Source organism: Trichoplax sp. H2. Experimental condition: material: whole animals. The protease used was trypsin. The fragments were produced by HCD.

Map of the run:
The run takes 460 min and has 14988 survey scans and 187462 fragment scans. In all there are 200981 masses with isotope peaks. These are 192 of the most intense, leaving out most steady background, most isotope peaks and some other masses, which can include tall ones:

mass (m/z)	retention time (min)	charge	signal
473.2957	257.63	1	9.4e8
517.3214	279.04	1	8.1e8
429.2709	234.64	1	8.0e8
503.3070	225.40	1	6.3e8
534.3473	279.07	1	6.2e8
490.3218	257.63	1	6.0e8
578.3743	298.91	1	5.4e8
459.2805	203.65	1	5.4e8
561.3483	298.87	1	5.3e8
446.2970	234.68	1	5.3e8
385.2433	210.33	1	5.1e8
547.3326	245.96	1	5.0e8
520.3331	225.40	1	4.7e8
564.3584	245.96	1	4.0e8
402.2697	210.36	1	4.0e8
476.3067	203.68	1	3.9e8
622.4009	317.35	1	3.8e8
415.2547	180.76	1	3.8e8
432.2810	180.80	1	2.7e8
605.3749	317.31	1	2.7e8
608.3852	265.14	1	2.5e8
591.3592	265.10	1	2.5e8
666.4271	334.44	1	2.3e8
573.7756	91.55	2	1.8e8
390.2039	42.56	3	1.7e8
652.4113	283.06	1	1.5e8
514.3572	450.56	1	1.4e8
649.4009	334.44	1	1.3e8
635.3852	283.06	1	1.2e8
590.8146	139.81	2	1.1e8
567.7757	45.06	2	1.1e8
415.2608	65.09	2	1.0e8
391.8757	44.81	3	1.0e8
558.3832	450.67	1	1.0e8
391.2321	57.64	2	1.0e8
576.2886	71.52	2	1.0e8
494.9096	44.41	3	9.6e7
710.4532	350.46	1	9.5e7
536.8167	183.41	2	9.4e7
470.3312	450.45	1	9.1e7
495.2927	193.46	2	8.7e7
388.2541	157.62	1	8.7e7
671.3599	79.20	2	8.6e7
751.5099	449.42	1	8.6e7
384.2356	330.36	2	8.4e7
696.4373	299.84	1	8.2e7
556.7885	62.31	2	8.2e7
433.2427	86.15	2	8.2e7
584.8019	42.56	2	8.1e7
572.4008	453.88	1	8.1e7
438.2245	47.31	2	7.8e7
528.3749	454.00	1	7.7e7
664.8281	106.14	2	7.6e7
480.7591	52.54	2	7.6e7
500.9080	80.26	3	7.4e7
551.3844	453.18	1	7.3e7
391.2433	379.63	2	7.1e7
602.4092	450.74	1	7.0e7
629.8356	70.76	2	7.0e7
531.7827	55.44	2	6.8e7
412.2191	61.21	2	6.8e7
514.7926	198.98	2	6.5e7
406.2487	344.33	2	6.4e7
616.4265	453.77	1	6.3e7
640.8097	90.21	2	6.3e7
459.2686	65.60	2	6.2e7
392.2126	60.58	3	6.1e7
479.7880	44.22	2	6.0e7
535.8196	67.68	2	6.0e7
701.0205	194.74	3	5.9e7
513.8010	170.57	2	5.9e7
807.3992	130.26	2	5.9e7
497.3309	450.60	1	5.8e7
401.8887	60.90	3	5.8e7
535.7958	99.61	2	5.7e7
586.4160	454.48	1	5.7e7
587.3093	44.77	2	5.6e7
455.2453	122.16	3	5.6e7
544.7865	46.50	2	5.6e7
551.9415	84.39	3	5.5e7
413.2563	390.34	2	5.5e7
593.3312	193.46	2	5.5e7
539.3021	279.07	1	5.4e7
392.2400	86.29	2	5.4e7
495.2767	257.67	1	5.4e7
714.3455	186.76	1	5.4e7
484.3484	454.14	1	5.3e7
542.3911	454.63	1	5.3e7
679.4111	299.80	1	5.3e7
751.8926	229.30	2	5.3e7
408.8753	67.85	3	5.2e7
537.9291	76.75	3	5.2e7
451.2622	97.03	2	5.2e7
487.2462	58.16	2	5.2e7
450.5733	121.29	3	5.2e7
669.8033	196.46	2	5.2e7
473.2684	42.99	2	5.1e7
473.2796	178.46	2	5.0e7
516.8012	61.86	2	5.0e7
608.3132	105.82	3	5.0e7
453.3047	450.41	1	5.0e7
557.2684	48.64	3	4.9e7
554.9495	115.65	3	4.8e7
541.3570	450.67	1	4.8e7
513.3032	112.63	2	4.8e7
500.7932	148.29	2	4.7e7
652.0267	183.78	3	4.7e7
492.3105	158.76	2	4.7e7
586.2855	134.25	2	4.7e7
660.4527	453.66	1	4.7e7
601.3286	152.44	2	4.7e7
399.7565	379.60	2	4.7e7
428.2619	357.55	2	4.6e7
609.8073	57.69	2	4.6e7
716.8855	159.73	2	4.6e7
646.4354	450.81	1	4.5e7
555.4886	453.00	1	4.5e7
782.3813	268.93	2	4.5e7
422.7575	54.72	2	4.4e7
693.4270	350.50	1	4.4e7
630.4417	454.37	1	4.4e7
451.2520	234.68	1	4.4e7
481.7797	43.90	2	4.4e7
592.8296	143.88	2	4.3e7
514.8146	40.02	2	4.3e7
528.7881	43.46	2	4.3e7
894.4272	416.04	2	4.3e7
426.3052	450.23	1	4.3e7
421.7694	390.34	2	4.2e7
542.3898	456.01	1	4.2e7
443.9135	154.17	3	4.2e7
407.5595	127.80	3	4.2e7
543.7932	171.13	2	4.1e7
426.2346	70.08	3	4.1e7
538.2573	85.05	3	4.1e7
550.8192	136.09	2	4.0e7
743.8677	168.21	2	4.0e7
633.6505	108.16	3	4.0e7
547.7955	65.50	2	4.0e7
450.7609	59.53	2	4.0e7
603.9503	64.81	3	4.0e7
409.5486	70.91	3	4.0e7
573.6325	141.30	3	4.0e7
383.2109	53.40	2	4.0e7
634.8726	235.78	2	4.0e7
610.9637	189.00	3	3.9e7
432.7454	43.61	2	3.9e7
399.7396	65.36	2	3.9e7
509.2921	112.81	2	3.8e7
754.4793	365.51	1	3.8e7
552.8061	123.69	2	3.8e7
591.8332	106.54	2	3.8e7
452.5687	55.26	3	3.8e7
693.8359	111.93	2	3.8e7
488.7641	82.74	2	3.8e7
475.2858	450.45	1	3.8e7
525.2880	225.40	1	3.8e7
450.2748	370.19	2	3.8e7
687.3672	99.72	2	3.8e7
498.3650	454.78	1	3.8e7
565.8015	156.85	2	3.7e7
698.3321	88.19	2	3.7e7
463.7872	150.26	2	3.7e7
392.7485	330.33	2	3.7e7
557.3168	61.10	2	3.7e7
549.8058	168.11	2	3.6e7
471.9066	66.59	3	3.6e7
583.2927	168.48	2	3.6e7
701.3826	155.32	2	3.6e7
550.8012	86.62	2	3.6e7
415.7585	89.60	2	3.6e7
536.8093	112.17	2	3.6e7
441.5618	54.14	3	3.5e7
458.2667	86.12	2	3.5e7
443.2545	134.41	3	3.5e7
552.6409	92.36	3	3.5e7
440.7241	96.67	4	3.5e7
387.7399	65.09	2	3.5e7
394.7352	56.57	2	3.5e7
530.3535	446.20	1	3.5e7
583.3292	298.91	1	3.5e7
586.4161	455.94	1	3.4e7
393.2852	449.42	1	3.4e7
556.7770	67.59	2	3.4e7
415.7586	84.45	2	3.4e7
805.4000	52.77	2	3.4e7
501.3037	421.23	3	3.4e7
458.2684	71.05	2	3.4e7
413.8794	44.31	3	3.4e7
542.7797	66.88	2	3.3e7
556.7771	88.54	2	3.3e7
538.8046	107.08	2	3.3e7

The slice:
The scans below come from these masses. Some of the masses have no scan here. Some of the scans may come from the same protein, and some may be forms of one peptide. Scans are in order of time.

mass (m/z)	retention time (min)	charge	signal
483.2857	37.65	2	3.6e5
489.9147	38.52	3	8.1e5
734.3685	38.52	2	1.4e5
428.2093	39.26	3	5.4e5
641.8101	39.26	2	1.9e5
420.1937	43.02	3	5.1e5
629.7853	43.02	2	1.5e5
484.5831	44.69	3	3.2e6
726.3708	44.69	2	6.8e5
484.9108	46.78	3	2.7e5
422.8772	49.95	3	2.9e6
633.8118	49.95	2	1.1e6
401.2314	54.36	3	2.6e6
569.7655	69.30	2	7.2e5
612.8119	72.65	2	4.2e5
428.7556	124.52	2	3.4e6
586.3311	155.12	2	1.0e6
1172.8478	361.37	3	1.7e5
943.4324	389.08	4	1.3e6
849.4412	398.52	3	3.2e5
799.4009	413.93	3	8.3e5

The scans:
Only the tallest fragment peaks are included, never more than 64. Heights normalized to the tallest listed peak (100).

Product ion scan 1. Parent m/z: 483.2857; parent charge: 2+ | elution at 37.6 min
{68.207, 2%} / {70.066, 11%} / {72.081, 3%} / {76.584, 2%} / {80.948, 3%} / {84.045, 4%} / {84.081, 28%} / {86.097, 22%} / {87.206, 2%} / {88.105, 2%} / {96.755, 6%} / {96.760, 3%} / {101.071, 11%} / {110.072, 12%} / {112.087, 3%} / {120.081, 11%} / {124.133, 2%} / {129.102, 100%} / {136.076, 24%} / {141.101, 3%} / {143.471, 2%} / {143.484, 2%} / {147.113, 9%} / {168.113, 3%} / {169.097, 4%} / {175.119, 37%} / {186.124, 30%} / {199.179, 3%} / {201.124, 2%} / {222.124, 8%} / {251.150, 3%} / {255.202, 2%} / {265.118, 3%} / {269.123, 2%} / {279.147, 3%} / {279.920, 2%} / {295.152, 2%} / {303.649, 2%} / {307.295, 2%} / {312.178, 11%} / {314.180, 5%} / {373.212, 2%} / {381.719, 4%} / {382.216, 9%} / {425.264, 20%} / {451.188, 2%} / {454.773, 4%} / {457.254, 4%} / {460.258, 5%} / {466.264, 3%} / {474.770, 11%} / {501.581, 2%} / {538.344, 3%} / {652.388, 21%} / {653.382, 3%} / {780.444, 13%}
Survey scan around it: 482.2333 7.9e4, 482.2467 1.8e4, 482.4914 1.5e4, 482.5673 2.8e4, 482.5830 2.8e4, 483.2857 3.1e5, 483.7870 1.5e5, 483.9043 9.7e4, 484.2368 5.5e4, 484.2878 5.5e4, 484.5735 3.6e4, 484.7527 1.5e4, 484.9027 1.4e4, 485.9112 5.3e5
Labelled peaks: y1 at 175.12; y2 at 312.18; y3 at 425.26; y4 at 538.34; y5 at 652.39; y6 at 780.44; y7²⁺ at 454.77; b2 at 186.12; b3 at 314.18; y2-NH3 at 295.15; y6-NH3²⁺ at 382.22; b2-H2O at 168.11; b2-NH3 at 169.10; parent-NH3²⁺ at 474.77; internal LH at 251.15; immonium Q-NH3 at 84.05; immonium K-NH3 at 84.08; immonium L/I at 86.10; immonium Q at 101.07; immonium H at 110.07; immonium R-NH3 at 112.09
Putative IDs:
* GKQNILHR | near certain, 99%
From: Peroxisomal membrane protein 2 (TRIADDRAFT_59011, B3S4A2, Trichoplax adhaerens)

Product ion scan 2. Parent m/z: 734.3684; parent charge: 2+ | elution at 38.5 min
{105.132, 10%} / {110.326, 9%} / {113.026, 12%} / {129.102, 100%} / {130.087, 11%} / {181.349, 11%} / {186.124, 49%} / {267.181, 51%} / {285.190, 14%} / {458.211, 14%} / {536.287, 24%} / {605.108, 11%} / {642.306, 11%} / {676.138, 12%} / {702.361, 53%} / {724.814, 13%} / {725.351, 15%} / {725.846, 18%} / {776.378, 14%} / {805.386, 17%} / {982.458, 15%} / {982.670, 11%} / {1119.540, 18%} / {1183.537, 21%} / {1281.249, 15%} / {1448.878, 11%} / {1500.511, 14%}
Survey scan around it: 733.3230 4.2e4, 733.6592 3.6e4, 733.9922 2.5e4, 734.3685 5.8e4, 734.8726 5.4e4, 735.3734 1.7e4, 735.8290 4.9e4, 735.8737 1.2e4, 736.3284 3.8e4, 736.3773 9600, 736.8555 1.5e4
Labelled peaks: y4 at 536.29; y8 at 982.46; y10 at 1183.54; b2 at 186.12; b3 at 285.19; y1-H2O at 129.10; y1-NH3 at 130.09; y7-CH4SO at 805.39; y10-CH4SO at 1119.54; b3-H2O at 267.18; b9-NH3²⁺ at 458.21; parent-CH4SO²⁺ at 702.36; parent-H2O²⁺ at 725.35; parent-NH3²⁺ at 725.85
Putative IDs:
* GKVNSIAM[Oxidation]DTC[Carbamidomethyl]KK | very likely, 90%
From: C-CAP/cofactor C-like domain-containing protein (TRIADDRAFT_63338, B3S128, Trichoplax adhaerens)

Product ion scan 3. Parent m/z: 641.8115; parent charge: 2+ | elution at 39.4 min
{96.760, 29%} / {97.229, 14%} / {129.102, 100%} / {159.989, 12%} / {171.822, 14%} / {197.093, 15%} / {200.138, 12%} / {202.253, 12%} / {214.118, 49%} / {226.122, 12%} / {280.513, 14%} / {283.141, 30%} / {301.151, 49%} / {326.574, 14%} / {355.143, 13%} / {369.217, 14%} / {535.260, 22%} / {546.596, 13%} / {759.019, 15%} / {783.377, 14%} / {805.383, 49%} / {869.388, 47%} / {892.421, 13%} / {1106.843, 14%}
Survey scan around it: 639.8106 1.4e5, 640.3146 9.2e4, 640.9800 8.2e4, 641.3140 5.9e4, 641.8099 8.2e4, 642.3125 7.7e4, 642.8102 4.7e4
Labelled peaks: y7 at 869.39; y9²⁺ at 535.26; b2 at 214.12; b3 at 301.15; y1-H2O at 129.10; y7-CH4SO at 805.38; b2-NH3 at 197.09; b3-H2O at 283.14
Putative IDs:
* VNSIAM[Oxidation]DTC[Carbamidomethyl]KK | very likely, 90%
From: C-CAP/cofactor C-like domain-containing protein (TRIADDRAFT_63338, B3S128, Trichoplax adhaerens)

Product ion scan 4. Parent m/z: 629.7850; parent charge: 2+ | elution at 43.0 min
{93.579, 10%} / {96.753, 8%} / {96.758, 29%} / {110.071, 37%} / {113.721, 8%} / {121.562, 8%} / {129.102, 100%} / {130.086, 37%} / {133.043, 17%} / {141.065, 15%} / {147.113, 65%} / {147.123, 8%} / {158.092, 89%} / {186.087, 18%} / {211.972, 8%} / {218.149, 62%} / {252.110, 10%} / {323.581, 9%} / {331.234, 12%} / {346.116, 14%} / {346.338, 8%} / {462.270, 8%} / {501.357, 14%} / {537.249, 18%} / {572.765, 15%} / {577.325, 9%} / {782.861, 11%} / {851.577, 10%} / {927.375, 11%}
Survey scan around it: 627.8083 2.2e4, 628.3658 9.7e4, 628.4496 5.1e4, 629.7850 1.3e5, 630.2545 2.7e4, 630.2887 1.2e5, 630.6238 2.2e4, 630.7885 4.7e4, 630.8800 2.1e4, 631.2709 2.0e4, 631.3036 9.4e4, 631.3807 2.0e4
Labelled peaks: y1 at 147.11; y2 at 218.15; y3 at 331.23; y4 at 462.27; y9²⁺ at 537.25; y10²⁺ at 572.77; b2 at 186.09; b3 at 346.12; y1-H2O at 129.10; y1-NH3 at 130.09; a2 at 158.09; internal NH at 252.11; immonium H at 110.07; immonium C(cam) at 133.04
Putative IDs:
* NAC[Carbamidomethyl]ENHAMLAK | near certain, 99%
From: carnitine O-palmitoyltransferase (TRIADDRAFT_23733, B3RV71, Trichoplax adhaerens)

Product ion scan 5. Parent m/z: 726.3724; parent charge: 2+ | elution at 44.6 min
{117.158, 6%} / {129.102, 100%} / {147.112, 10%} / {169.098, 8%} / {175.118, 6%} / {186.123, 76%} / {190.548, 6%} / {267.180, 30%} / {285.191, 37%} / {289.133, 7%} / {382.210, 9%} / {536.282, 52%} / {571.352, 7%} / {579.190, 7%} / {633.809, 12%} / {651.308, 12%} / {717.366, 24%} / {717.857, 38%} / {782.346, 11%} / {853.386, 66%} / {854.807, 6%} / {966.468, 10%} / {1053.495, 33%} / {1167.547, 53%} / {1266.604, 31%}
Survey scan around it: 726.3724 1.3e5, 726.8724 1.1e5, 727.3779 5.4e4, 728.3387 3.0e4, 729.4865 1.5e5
Relative to scan 2, this peptide measures about 15.99 Da lighter. Recurring here: scan 2's b2, b3 and y4. Moved by the same mass: that scan's y8 to 966.47, y10 to 1167.55.
Labelled peaks: y1 at 147.11; y4 at 536.28; y5 at 651.31; y6 at 782.35; y7 at 853.39; y8 at 966.47; y9 at 1053.50; y10 at 1167.55; y11 at 1266.60; y11²⁺ at 633.81; b2 at 186.12; b3 at 285.19; y1-H2O at 129.10; b2-NH3 at 169.10; b3-H2O at 267.18; b4-NH3 at 382.21; parent-H2O²⁺ at 717.37; parent-NH3²⁺ at 717.86; internal C[Carbamidomethyl]K at 289.13
Putative IDs:
* GKVNSIAMDTC[Carbamidomethyl]KK | near certain, 99%
From: C-CAP/cofactor C-like domain-containing protein (TRIADDRAFT_63338, B3S128, Trichoplax adhaerens)

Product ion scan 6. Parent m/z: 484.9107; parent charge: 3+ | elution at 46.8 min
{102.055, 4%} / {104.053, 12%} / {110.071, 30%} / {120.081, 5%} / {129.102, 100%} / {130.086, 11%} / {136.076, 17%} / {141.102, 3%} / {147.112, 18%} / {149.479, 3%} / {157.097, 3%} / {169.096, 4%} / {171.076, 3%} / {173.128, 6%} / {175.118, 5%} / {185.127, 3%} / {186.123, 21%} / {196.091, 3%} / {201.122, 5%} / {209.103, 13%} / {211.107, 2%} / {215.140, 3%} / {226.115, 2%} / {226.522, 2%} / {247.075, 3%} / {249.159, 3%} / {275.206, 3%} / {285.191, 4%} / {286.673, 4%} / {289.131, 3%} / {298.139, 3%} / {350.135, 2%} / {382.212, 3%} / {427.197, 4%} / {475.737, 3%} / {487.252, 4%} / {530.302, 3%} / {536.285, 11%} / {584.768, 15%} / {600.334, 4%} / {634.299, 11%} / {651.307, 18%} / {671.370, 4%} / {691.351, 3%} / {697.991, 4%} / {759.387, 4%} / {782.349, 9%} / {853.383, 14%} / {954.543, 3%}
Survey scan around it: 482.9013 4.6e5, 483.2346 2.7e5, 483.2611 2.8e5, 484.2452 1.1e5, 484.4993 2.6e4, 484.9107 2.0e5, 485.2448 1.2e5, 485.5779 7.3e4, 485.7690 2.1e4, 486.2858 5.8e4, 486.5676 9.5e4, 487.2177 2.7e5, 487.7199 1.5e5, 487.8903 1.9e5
Compared with scan 5, the neutral mass is about 0.98 Da heavier. Shared peaks include scan 5's b2, b3, y1, y4, y5, y6 and y7. Moved by the same mass, divided by the ion's charge: that scan's y11²⁺ to 634.30.
Labelled peaks: y1 at 147.11; y2 at 275.21; y4 at 536.29; y5 at 651.31; y6 at 782.35; y7 at 853.38; y7²⁺ at 427.20; y10²⁺ at 584.77; y11²⁺ at 634.30; b2 at 186.12; b3 at 285.19; b5 at 487.25; b6 at 600.33; b7 at 671.37; y1-H2O at 129.10; y1-NH3 at 130.09; b2-NH3 at 169.10; b4-H2O at 382.21; internal SI-CO at 173.13; internal IA at 185.13; internal SI at 201.12; internal MD at 247.08; internal C[Carbamidomethyl]K at 289.13; immonium M at 104.05
Putative IDs:
* GKVN[Deamidated]SIAMDTC[Carbamidomethyl]KK | very likely, 95%
From: C-CAP/cofactor C-like domain-containing protein (TRIADDRAFT_63338, B3S128, Trichoplax adhaerens)

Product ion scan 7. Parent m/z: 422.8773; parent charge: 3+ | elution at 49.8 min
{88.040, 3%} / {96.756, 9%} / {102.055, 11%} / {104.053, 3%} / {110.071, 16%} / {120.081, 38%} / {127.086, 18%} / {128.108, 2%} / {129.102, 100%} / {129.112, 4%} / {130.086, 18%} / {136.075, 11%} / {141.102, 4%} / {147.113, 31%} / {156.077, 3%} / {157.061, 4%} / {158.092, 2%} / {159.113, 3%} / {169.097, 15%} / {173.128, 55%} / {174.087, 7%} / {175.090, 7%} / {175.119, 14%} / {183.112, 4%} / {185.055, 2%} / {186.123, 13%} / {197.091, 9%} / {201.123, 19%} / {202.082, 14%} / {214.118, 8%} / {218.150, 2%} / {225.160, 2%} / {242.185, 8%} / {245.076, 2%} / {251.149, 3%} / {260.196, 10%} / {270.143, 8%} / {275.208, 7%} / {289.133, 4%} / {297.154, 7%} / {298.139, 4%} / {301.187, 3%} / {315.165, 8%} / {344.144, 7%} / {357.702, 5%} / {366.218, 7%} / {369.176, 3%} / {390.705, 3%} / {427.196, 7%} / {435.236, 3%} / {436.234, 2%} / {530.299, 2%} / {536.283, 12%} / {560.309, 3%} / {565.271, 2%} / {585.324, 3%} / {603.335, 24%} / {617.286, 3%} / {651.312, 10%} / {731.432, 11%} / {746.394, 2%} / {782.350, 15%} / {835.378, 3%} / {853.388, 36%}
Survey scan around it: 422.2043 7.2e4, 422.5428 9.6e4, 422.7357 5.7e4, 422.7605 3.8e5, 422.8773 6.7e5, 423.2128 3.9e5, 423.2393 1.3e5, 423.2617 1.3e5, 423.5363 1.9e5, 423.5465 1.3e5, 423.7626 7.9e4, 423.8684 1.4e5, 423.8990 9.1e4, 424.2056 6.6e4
Compared with scan 5, the neutral mass is about 185.12 Da lighter. Shared peaks include scan 5's y1, y4, y5, y6 and y7.
Labelled peaks: y1 at 147.11; y2 at 275.21; y3 at 435.24; y4 at 536.28; y5 at 651.31; y6 at 782.35; y7 at 853.39; y7²⁺ at 427.20; b2 at 214.12; y1-H2O at 129.10; y1-NH3 at 130.09; y7-H2O at 835.38; b2-NH3 at 197.09; a2 at 186.12; internal NSI-H2O at 297.15; internal NSI at 315.17; immonium D at 88.04; immonium M at 104.05
Putative IDs:
* VNSIAMDTC[Carbamidomethyl]KK | near certain, 99%
From: C-CAP/cofactor C-like domain-containing protein (TRIADDRAFT_63338, B3S128, Trichoplax adhaerens)

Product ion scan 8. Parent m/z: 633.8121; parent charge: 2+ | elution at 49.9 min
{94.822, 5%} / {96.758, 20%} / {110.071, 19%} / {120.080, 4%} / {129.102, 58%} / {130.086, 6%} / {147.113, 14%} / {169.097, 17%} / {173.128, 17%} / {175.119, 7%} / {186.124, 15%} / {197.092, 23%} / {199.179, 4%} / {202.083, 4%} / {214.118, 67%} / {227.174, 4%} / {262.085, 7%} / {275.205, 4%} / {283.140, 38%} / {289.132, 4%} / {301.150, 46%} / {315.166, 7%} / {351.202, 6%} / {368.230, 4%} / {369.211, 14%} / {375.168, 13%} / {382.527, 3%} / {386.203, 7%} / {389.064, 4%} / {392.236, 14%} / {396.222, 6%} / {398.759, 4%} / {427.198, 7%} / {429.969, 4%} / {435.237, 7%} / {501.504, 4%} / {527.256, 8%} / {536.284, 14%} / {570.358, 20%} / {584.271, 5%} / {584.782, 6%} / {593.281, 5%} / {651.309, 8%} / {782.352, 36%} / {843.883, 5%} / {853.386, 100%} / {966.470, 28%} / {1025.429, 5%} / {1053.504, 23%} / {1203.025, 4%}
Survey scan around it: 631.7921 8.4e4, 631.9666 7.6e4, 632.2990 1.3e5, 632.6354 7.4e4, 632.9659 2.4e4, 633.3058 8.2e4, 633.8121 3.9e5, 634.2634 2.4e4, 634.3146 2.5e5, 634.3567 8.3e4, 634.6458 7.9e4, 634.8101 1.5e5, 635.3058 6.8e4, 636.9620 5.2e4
The same neutral mass as scan 7, at another charge and at about the same time. The peaks in common include that scan's y1, y2, y3, y4, y5, y6, y7 and y7²⁺.
Labelled peaks: y1 at 147.11; y2 at 275.21; y3 at 435.24; y4 at 536.28; y5 at 651.31; y6 at 782.35; y7 at 853.39; y7²⁺ at 427.20; y8 at 966.47; y9 at 1053.50; y9²⁺ at 527.26; y10²⁺ at 584.27; b2 at 214.12; b3 at 301.15; y1-H2O at 129.10; y1-NH3 at 130.09; b2-NH3 at 197.09; b3-H2O at 283.14; b4-H2O at 396.22; a2 at 186.12; internal NS at 202.08; internal TC[Carbamidomethyl] at 262.09; internal C[Carbamidomethyl]K at 289.13; internal NSI at 315.17; internal NSIA at 386.20
Putative IDs:
* VNSIAMDTC[Carbamidomethyl]KK | near certain, 99%
From: C-CAP/cofactor C-like domain-containing protein (TRIADDRAFT_63338, B3S128, Trichoplax adhaerens)

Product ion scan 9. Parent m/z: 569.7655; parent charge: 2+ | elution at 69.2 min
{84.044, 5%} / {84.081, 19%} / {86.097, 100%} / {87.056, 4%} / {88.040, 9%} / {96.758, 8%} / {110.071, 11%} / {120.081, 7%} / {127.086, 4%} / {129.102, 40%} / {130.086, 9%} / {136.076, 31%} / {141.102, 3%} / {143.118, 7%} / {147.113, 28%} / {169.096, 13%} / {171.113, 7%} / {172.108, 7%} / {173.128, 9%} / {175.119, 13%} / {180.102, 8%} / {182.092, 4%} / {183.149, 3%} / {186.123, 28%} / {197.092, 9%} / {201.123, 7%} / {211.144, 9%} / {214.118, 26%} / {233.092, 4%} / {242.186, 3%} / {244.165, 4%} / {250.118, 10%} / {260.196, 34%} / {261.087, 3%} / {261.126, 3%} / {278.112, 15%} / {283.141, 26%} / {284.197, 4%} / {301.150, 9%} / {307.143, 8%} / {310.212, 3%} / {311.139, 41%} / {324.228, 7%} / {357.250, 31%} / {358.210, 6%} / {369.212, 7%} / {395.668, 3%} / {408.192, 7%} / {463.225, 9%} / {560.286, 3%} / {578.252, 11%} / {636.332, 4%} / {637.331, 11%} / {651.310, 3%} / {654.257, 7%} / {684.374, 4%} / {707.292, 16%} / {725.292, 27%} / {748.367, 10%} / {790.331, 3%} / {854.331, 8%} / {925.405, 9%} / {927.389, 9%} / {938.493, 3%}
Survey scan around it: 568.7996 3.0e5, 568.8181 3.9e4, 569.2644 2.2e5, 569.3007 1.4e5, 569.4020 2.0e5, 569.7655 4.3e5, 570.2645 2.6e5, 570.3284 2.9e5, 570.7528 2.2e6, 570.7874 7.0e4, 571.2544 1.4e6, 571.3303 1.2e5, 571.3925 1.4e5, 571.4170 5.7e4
Relative to scan 8, the neutral mass is about 128.09 Da lighter. Recurring here: scan 8's b2, b3 and y1. Moved by the same mass: scan 8's y3 to 307.14 (y2 here), y4 to 408.19 (y3 here), y6 to 654.26 (y5 here), y7 to 725.29 (y6 here), y9 to 925.41 (y8 here).
Labelled peaks: y1 at 147.11; y2 at 307.14; y3 at 408.19; y5 at 654.26; y6 at 725.29; y8 at 925.41; b2 at 214.12; b3 at 301.15; y1-H2O at 129.10; y1-NH3 at 130.09; b2-NH3 at 197.09; b3-H2O at 283.14; a2 at 186.12; immonium K-NH3 at 84.08; immonium L/I at 86.10; immonium N at 87.06; immonium D at 88.04
Putative IDs:
* VNSIAMDTC[Carbamidomethyl]K | near certain, 99%
From: C-CAP/cofactor C-like domain-containing protein (TRIADDRAFT_63338, B3S128, Trichoplax adhaerens)

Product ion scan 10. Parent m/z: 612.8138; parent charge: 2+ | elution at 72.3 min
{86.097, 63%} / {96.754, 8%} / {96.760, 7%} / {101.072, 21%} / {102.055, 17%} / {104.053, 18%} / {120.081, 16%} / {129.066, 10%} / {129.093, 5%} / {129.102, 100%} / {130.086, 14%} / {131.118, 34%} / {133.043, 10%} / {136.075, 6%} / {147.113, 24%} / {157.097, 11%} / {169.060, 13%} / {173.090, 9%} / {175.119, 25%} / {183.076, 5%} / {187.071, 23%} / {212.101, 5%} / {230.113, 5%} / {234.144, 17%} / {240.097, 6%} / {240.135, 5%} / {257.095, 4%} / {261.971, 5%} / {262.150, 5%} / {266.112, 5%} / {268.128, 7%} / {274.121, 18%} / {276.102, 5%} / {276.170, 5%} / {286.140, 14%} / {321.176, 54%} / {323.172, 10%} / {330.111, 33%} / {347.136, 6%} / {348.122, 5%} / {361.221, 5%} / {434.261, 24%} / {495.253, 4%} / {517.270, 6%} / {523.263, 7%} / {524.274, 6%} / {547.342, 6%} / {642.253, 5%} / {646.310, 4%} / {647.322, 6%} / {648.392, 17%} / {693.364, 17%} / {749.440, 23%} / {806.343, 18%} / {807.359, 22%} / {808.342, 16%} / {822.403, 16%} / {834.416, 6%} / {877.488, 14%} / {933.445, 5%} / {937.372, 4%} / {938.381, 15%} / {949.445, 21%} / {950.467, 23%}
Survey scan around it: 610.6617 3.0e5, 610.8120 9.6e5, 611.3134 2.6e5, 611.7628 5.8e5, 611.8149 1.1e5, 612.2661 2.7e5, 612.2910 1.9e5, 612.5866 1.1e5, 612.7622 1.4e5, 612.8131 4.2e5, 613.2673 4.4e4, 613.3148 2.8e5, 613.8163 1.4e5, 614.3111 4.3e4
Labelled peaks: y1 at 147.11; y2 at 234.14; y3 at 321.18; y4 at 434.26; y5 at 547.34; y6 at 648.39; y7 at 749.44; b3 at 348.12; y1-H2O at 129.10; y1-NH3 at 130.09; b2-H2O at 183.08; b3-H2O at 330.11; a1 at 102.06; a2 at 173.09; internal AM[Oxidation]Q at 347.14; immonium L/I at 86.10; immonium Q at 101.07; immonium M at 104.05
Putative IDs:
* EAM[Oxidation]QTTIISSK | near certain, 99%
From: C-CAP/cofactor C-like domain-containing protein (TRIADDRAFT_63338, B3S128, Trichoplax adhaerens)
Further peaks fit a co-eluting peptide: EGVMC[Carbamidomethyl]EENVR [z=2] - y1 at 175.12; b2 at 187.07; b3 at 286.14; y4 at 517.27; y5 at 646.31; y6 at 806.34

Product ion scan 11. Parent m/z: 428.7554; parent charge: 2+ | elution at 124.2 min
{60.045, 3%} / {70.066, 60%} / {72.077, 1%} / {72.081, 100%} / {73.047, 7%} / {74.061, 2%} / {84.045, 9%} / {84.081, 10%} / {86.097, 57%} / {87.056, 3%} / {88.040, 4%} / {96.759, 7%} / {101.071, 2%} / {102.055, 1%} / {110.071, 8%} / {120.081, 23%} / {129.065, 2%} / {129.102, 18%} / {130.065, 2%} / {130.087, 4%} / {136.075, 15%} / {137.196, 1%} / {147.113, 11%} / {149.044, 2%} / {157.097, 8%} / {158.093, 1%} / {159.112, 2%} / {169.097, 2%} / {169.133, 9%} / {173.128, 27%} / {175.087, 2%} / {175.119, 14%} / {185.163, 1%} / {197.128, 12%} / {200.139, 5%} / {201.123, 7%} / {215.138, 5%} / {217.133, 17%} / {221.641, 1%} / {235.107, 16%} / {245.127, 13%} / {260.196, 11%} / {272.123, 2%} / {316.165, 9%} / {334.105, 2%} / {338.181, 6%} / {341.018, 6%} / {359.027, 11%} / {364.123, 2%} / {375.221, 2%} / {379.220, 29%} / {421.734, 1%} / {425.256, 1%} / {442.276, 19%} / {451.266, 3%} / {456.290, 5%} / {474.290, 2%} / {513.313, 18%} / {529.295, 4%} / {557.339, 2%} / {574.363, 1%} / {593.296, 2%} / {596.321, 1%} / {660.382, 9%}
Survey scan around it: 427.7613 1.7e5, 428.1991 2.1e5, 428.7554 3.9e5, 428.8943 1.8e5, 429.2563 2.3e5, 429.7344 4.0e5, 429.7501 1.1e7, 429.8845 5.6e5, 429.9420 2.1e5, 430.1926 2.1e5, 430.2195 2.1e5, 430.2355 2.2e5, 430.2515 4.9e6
Labelled peaks: y1 at 175.12; y4 at 442.28; y4²⁺ at 221.64; y5 at 513.31; y6 at 660.38; y7²⁺ at 379.22; b2 at 197.13; y1-NH3 at 158.09; a2 at 169.13; internal AP at 169.10; internal PF-CO at 217.13; internal PF at 245.13; internal PFA at 316.17; immonium P at 70.07; immonium V at 72.08; immonium F at 120.08
Putative IDs:
* VPFAPAVR | near certain, 98%
From: Peroxisomal membrane protein 2 (TRIADDRAFT_59011, B3S4A2, Trichoplax adhaerens)

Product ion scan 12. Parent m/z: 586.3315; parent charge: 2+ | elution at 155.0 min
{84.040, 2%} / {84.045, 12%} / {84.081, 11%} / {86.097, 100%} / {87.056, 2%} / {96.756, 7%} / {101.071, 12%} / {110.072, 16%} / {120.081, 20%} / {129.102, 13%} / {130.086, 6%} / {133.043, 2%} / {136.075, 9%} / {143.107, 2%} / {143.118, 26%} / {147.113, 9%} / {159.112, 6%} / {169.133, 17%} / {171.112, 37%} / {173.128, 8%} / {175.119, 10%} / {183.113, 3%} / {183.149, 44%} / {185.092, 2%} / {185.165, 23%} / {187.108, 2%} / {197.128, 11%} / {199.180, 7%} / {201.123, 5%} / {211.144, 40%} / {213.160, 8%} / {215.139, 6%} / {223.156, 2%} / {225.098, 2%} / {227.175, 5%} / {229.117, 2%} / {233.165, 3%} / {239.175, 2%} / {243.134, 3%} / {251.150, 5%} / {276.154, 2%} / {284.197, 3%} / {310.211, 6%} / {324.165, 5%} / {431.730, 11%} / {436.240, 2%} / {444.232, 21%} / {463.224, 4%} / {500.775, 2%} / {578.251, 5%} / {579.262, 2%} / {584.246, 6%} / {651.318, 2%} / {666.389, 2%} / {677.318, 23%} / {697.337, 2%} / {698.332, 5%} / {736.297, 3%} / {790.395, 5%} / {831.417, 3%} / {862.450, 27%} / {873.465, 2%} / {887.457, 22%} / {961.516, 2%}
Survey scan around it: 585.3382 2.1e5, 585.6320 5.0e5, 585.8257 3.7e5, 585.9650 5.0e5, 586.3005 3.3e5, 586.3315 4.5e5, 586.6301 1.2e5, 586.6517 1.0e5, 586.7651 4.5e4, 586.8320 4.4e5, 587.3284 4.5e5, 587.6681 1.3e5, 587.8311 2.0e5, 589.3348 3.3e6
Labelled peaks: y1 at 175.12; y4 at 463.22; y5 at 578.25; y6 at 677.32; y7 at 790.40; y8 at 887.46; y8²⁺ at 444.23; y9²⁺ at 500.78; b2 at 171.11; b3 at 284.20; a2 at 143.12; internal VLP at 310.21; immonium L/I at 86.10; immonium N at 87.06
Putative IDs:
* AVLPIVDNSSR selected as M+1 | likely, 75%
From: Cytochrome P450 (TRIADDRAFT_23953, B3RU62, Trichoplax adhaerens), if the peptide is right

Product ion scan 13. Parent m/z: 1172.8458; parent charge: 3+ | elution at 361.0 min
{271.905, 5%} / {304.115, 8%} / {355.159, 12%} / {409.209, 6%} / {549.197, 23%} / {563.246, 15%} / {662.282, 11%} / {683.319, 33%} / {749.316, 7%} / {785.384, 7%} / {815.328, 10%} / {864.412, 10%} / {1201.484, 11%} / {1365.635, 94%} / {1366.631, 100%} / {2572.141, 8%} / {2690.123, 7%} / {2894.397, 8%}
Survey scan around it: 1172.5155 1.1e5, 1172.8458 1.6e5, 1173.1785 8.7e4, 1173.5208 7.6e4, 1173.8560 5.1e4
Labelled peaks: y4 at 563.25; y7 at 864.41; y11 at 1365.64; y11²⁺ at 683.32; b3 at 304.12; b5 at 549.20; b6 at 662.28; b7 at 749.32; internal PEQ at 355.16; y11+i at 1366.63
Putative IDs:
* SSEMNISTPTGNDGDMVENAVPEQFTTVWDDK selected as M+2 | toss-up, 40%
* SSEMNISTPTGNDGDMVEN[Deamidated]AVPEQFTTVWDDK selected as M+1 | long shot, 10%
* SSEMNISTPTGN[Deamidated]DGDMVENAVPEQFTTVWDDK selected as M+1 | long shot, 10%
Deamidation and a 13C precursor both add about 1 Da.
From: C-CAP/cofactor C-like domain-containing protein (TRIADDRAFT_63338, B3S128, Trichoplax adhaerens), if the peptide is right

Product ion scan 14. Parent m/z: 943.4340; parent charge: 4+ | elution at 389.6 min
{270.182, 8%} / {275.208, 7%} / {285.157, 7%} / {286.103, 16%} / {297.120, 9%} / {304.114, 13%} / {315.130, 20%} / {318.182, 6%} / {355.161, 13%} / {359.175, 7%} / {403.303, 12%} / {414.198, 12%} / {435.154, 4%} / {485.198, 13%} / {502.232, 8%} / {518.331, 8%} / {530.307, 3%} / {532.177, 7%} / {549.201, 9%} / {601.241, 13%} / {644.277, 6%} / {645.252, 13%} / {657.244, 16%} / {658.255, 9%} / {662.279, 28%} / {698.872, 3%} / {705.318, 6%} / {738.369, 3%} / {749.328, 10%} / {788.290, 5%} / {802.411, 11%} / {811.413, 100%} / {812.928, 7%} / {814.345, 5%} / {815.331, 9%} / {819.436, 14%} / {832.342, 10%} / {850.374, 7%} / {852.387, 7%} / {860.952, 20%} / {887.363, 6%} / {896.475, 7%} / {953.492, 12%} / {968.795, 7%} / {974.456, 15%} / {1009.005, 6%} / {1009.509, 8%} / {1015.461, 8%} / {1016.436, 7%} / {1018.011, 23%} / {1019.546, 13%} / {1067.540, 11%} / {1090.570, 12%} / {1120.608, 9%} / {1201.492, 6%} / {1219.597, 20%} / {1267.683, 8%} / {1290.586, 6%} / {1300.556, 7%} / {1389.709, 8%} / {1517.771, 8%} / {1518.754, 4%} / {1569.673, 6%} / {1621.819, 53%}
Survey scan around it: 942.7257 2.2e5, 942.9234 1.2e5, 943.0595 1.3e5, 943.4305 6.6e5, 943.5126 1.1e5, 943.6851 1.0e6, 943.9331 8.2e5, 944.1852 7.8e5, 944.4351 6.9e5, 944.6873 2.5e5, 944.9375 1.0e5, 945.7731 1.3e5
Labelled peaks: y2 at 275.21; y3 at 403.30; y4 at 518.33; y6 at 819.44; y8 at 1019.55; y9 at 1120.61; y10 at 1267.68; y13 at 1621.82; y13²⁺ at 811.41; y14²⁺ at 860.95; y15²⁺ at 896.48; y16²⁺ at 953.49; y17²⁺ at 1018.01; y18²⁺ at 1067.54; y26³⁺ at 974.46; b3 at 304.11; b4 at 435.15; b5 at 549.20; b6 at 662.28; b7 at 749.33; b8 at 850.37; y6-NH3 at 802.41; y17-H2O²⁺ at 1009.01; y17-NH3²⁺ at 1009.51; b3-H2O at 286.10; b5-NH3 at 532.18; b6-H2O at 644.28; b6-NH3 at 645.25; b8-H2O at 832.34; internal NAV at 285.16; internal ENA-H2O at 297.12; internal ENA at 315.13; internal PEQ at 355.16; internal MNI at 359.18; internal VENA at 414.20; internal PTGND at 485.20; internal PEQF at 502.23
Putative IDs:
* SSEMNISTPTGNDGDMVENAVPEQFTTVWDDKKK | near certain, 99%
From: C-CAP/cofactor C-like domain-containing protein (TRIADDRAFT_63338, B3S128, Trichoplax adhaerens)

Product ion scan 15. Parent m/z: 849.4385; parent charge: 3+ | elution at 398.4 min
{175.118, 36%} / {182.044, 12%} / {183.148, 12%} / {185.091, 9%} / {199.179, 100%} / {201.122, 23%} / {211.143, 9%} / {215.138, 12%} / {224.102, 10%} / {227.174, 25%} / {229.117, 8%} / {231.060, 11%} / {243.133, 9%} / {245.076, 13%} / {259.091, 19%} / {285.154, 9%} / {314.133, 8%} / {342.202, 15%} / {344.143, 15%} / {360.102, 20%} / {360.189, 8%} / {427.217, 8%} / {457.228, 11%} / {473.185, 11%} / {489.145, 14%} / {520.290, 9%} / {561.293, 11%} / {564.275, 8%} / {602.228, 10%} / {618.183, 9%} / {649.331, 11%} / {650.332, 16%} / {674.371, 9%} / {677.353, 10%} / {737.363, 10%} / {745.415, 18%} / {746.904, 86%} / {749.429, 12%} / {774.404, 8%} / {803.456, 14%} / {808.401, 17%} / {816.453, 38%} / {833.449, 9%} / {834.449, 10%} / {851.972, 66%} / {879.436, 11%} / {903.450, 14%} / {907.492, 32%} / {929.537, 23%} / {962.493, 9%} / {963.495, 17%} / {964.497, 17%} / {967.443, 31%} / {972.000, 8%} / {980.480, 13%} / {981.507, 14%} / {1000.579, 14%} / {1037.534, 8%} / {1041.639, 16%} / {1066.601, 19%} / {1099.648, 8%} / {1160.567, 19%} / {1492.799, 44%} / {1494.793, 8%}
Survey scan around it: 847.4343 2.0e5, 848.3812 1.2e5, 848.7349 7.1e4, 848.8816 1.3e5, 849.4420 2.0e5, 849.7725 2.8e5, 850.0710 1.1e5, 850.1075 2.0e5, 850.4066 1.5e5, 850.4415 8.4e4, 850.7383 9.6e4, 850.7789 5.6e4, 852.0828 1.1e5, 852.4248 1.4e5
Labelled peaks: y1 at 175.12; y5 at 561.29; y6 at 674.37; y7 at 745.42; y8 at 816.45; y9 at 929.54; y10 at 1066.60; y14 at 1492.80; y14²⁺ at 746.90; y15²⁺ at 803.46; y16²⁺ at 851.97; y21²⁺ at 1160.57; b2 at 227.17; b3 at 342.20; b4 at 457.23; y17-H2O²⁺ at 907.49; y18-H2O²⁺ at 972.00; a2 at 199.18; internal PL-CO at 183.15; internal PS at 185.09; internal ID-CO at 201.12; internal PL at 211.14; internal LT at 215.14; internal ID at 229.12; internal DD at 231.06; internal EL at 243.13; internal DE at 245.08; internal EE at 259.09; internal PSE at 314.13; internal IDD at 344.14; internal DDE at 360.10; internal LPSE at 427.22; internal IDDE at 473.19; internal DDEE at 489.15; internal PSELH at 564.28; internal PSELHL at 677.35
Putative IDs:
* IIDDEEEPLPSELHLAALTAVDR | near certain, 99%
From: carnitine O-palmitoyltransferase (TRIADDRAFT_23733, B3RV71, Trichoplax adhaerens)

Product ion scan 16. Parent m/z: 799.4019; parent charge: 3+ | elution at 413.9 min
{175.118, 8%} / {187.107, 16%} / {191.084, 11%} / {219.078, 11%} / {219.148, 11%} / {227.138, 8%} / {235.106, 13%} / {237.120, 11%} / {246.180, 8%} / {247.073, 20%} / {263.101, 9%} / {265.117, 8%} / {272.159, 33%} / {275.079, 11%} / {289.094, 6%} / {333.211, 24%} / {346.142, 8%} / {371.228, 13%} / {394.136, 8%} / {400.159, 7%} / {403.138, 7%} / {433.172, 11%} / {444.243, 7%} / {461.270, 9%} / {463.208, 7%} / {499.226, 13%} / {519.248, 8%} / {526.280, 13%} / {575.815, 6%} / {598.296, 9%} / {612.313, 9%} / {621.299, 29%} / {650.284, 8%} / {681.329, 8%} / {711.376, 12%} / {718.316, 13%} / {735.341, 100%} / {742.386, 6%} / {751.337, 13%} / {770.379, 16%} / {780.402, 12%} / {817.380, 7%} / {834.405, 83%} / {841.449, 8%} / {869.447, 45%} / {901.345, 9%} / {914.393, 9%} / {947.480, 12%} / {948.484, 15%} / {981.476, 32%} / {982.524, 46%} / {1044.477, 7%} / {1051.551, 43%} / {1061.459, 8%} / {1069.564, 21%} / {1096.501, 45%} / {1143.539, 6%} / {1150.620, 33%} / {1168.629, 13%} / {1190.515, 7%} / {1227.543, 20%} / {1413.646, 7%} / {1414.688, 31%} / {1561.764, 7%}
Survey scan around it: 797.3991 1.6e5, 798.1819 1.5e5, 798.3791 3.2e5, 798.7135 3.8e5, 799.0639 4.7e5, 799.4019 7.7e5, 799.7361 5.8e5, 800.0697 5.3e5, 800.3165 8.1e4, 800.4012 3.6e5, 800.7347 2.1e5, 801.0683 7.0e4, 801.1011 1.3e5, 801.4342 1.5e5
Labelled peaks: y2 at 246.18; y3 at 333.21; y4 at 461.27; y5 at 621.30; y6 at 735.34; y7 at 834.41; y8 at 981.48; y9 at 1096.50; y10 at 1227.54; y12 at 1413.65; b3 at 272.16; b4 at 371.23; b7 at 770.38; b8 at 869.45; b9 at 982.52; b10 at 1069.56; b11 at 1168.63; b13 at 1414.69; b14 at 1561.76; y4-NH3 at 444.24; y6-NH3 at 718.32; y7-NH3 at 817.38; b10-H2O at 1051.55; b10-H2O²⁺ at 526.28; b11-H2O at 1150.62; b11-H2O²⁺ at 575.82; a7 at 742.39; a8 at 841.45; internal SV at 187.11; internal MD-CO at 219.08; internal FD-CO at 235.11; internal MD at 247.07; internal FD at 263.10; internal NC[Carbamidomethyl] at 275.08; internal C[Carbamidomethyl]Q at 289.09; internal VMD at 346.14; internal FDH at 400.16; internal NC[Carbamidomethyl]Q at 403.14; internal SVMD at 433.17; internal VFDH at 499.23
Putative IDs:
* SAIVFDHVISVMDFVNC[Carbamidomethyl]QSVK selected as M+1 | near certain, 99%
From: C-CAP/cofactor C-like domain-containing protein (TRIADDRAFT_63338, B3S128, Trichoplax adhaerens)

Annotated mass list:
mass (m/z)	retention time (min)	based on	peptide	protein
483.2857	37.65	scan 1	GKQNILHR	Peroxisomal membrane protein 2 (B3S4A2)
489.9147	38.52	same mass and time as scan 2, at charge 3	GKVNSIAM[Oxidation]DTC[Carbamidomethyl]KK	C-CAP/cofactor C-like domain-containing protein (B3S128)
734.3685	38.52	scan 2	GKVNSIAM[Oxidation]DTC[Carbamidomethyl]KK	C-CAP/cofactor C-like domain-containing protein (B3S128)
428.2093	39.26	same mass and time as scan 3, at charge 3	VNSIAM[Oxidation]DTC[Carbamidomethyl]KK	C-CAP/cofactor C-like domain-containing protein (B3S128)
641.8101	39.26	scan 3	VNSIAM[Oxidation]DTC[Carbamidomethyl]KK	C-CAP/cofactor C-like domain-containing protein (B3S128)
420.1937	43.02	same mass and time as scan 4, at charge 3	NAC[Carbamidomethyl]ENHAMLAK	carnitine O-palmitoyltransferase (B3RV71)
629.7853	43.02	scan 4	NAC[Carbamidomethyl]ENHAMLAK	carnitine O-palmitoyltransferase (B3RV71)
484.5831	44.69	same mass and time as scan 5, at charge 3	GKVNSIAMDTC[Carbamidomethyl]KK	C-CAP/cofactor C-like domain-containing protein (B3S128)
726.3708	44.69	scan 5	GKVNSIAMDTC[Carbamidomethyl]KK	C-CAP/cofactor C-like domain-containing protein (B3S128)
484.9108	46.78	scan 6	GKVN[Deamidated]SIAMDTC[Carbamidomethyl]KK	C-CAP/cofactor C-like domain-containing protein (B3S128)
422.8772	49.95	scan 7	VNSIAMDTC[Carbamidomethyl]KK	C-CAP/cofactor C-like domain-containing protein (B3S128)
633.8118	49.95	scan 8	VNSIAMDTC[Carbamidomethyl]KK	C-CAP/cofactor C-like domain-containing protein (B3S128)
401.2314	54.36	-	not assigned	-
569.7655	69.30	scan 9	VNSIAMDTC[Carbamidomethyl]K	C-CAP/cofactor C-like domain-containing protein (B3S128)
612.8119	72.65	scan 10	EAM[Oxidation]QTTIISSK	C-CAP/cofactor C-like domain-containing protein (B3S128)
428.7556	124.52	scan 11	VPFAPAVR	Peroxisomal membrane protein 2 (B3S4A2)
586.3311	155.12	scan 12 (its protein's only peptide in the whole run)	AVLPIVDNSSR selected as M+1 (uncertain)	Cytochrome P450 (B3RU62), if the peptide is right (rests on one peptide)
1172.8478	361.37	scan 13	SSEMNISTPTGNDGDMVENAVPEQFTTVWDDK selected as M+2 (only a guess)	C-CAP/cofactor C-like domain-containing protein (B3S128), if the peptide is right
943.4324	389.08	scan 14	SSEMNISTPTGNDGDMVENAVPEQFTTVWDDKKK	C-CAP/cofactor C-like domain-containing protein (B3S128)
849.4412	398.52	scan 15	IIDDEEEPLPSELHLAALTAVDR	carnitine O-palmitoyltransferase (B3RV71)
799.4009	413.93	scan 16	SAIVFDHVISVMDFVNC[Carbamidomethyl]QSVK selected as M+1	C-CAP/cofactor C-like domain-containing protein (B3S128)

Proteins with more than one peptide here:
- Scans 1 and 11: 2 peptides of Peroxisomal membrane protein 2 (TRIADDRAFT_59011, B3S4A2, Trichoplax adhaerens). These scans cover residues 5-12 and 90-97 of its 144 residues.
- Scans 2, 3, 5, 6, 7, 8, 9, 10, 14 and 16: 6 peptides of C-CAP/cofactor C-like domain-containing protein (TRIADDRAFT_63338, B3S128, Trichoplax adhaerens). These scans cover residues 328-361 and 386-430 of its 441 residues. Scan 13 may belong here too.
- Scans 4 and 15: 2 peptides of carnitine O-palmitoyltransferase (TRIADDRAFT_23733, B3RV71, Trichoplax adhaerens). These scans cover residues 365-387 and 634-644 of its 770 residues.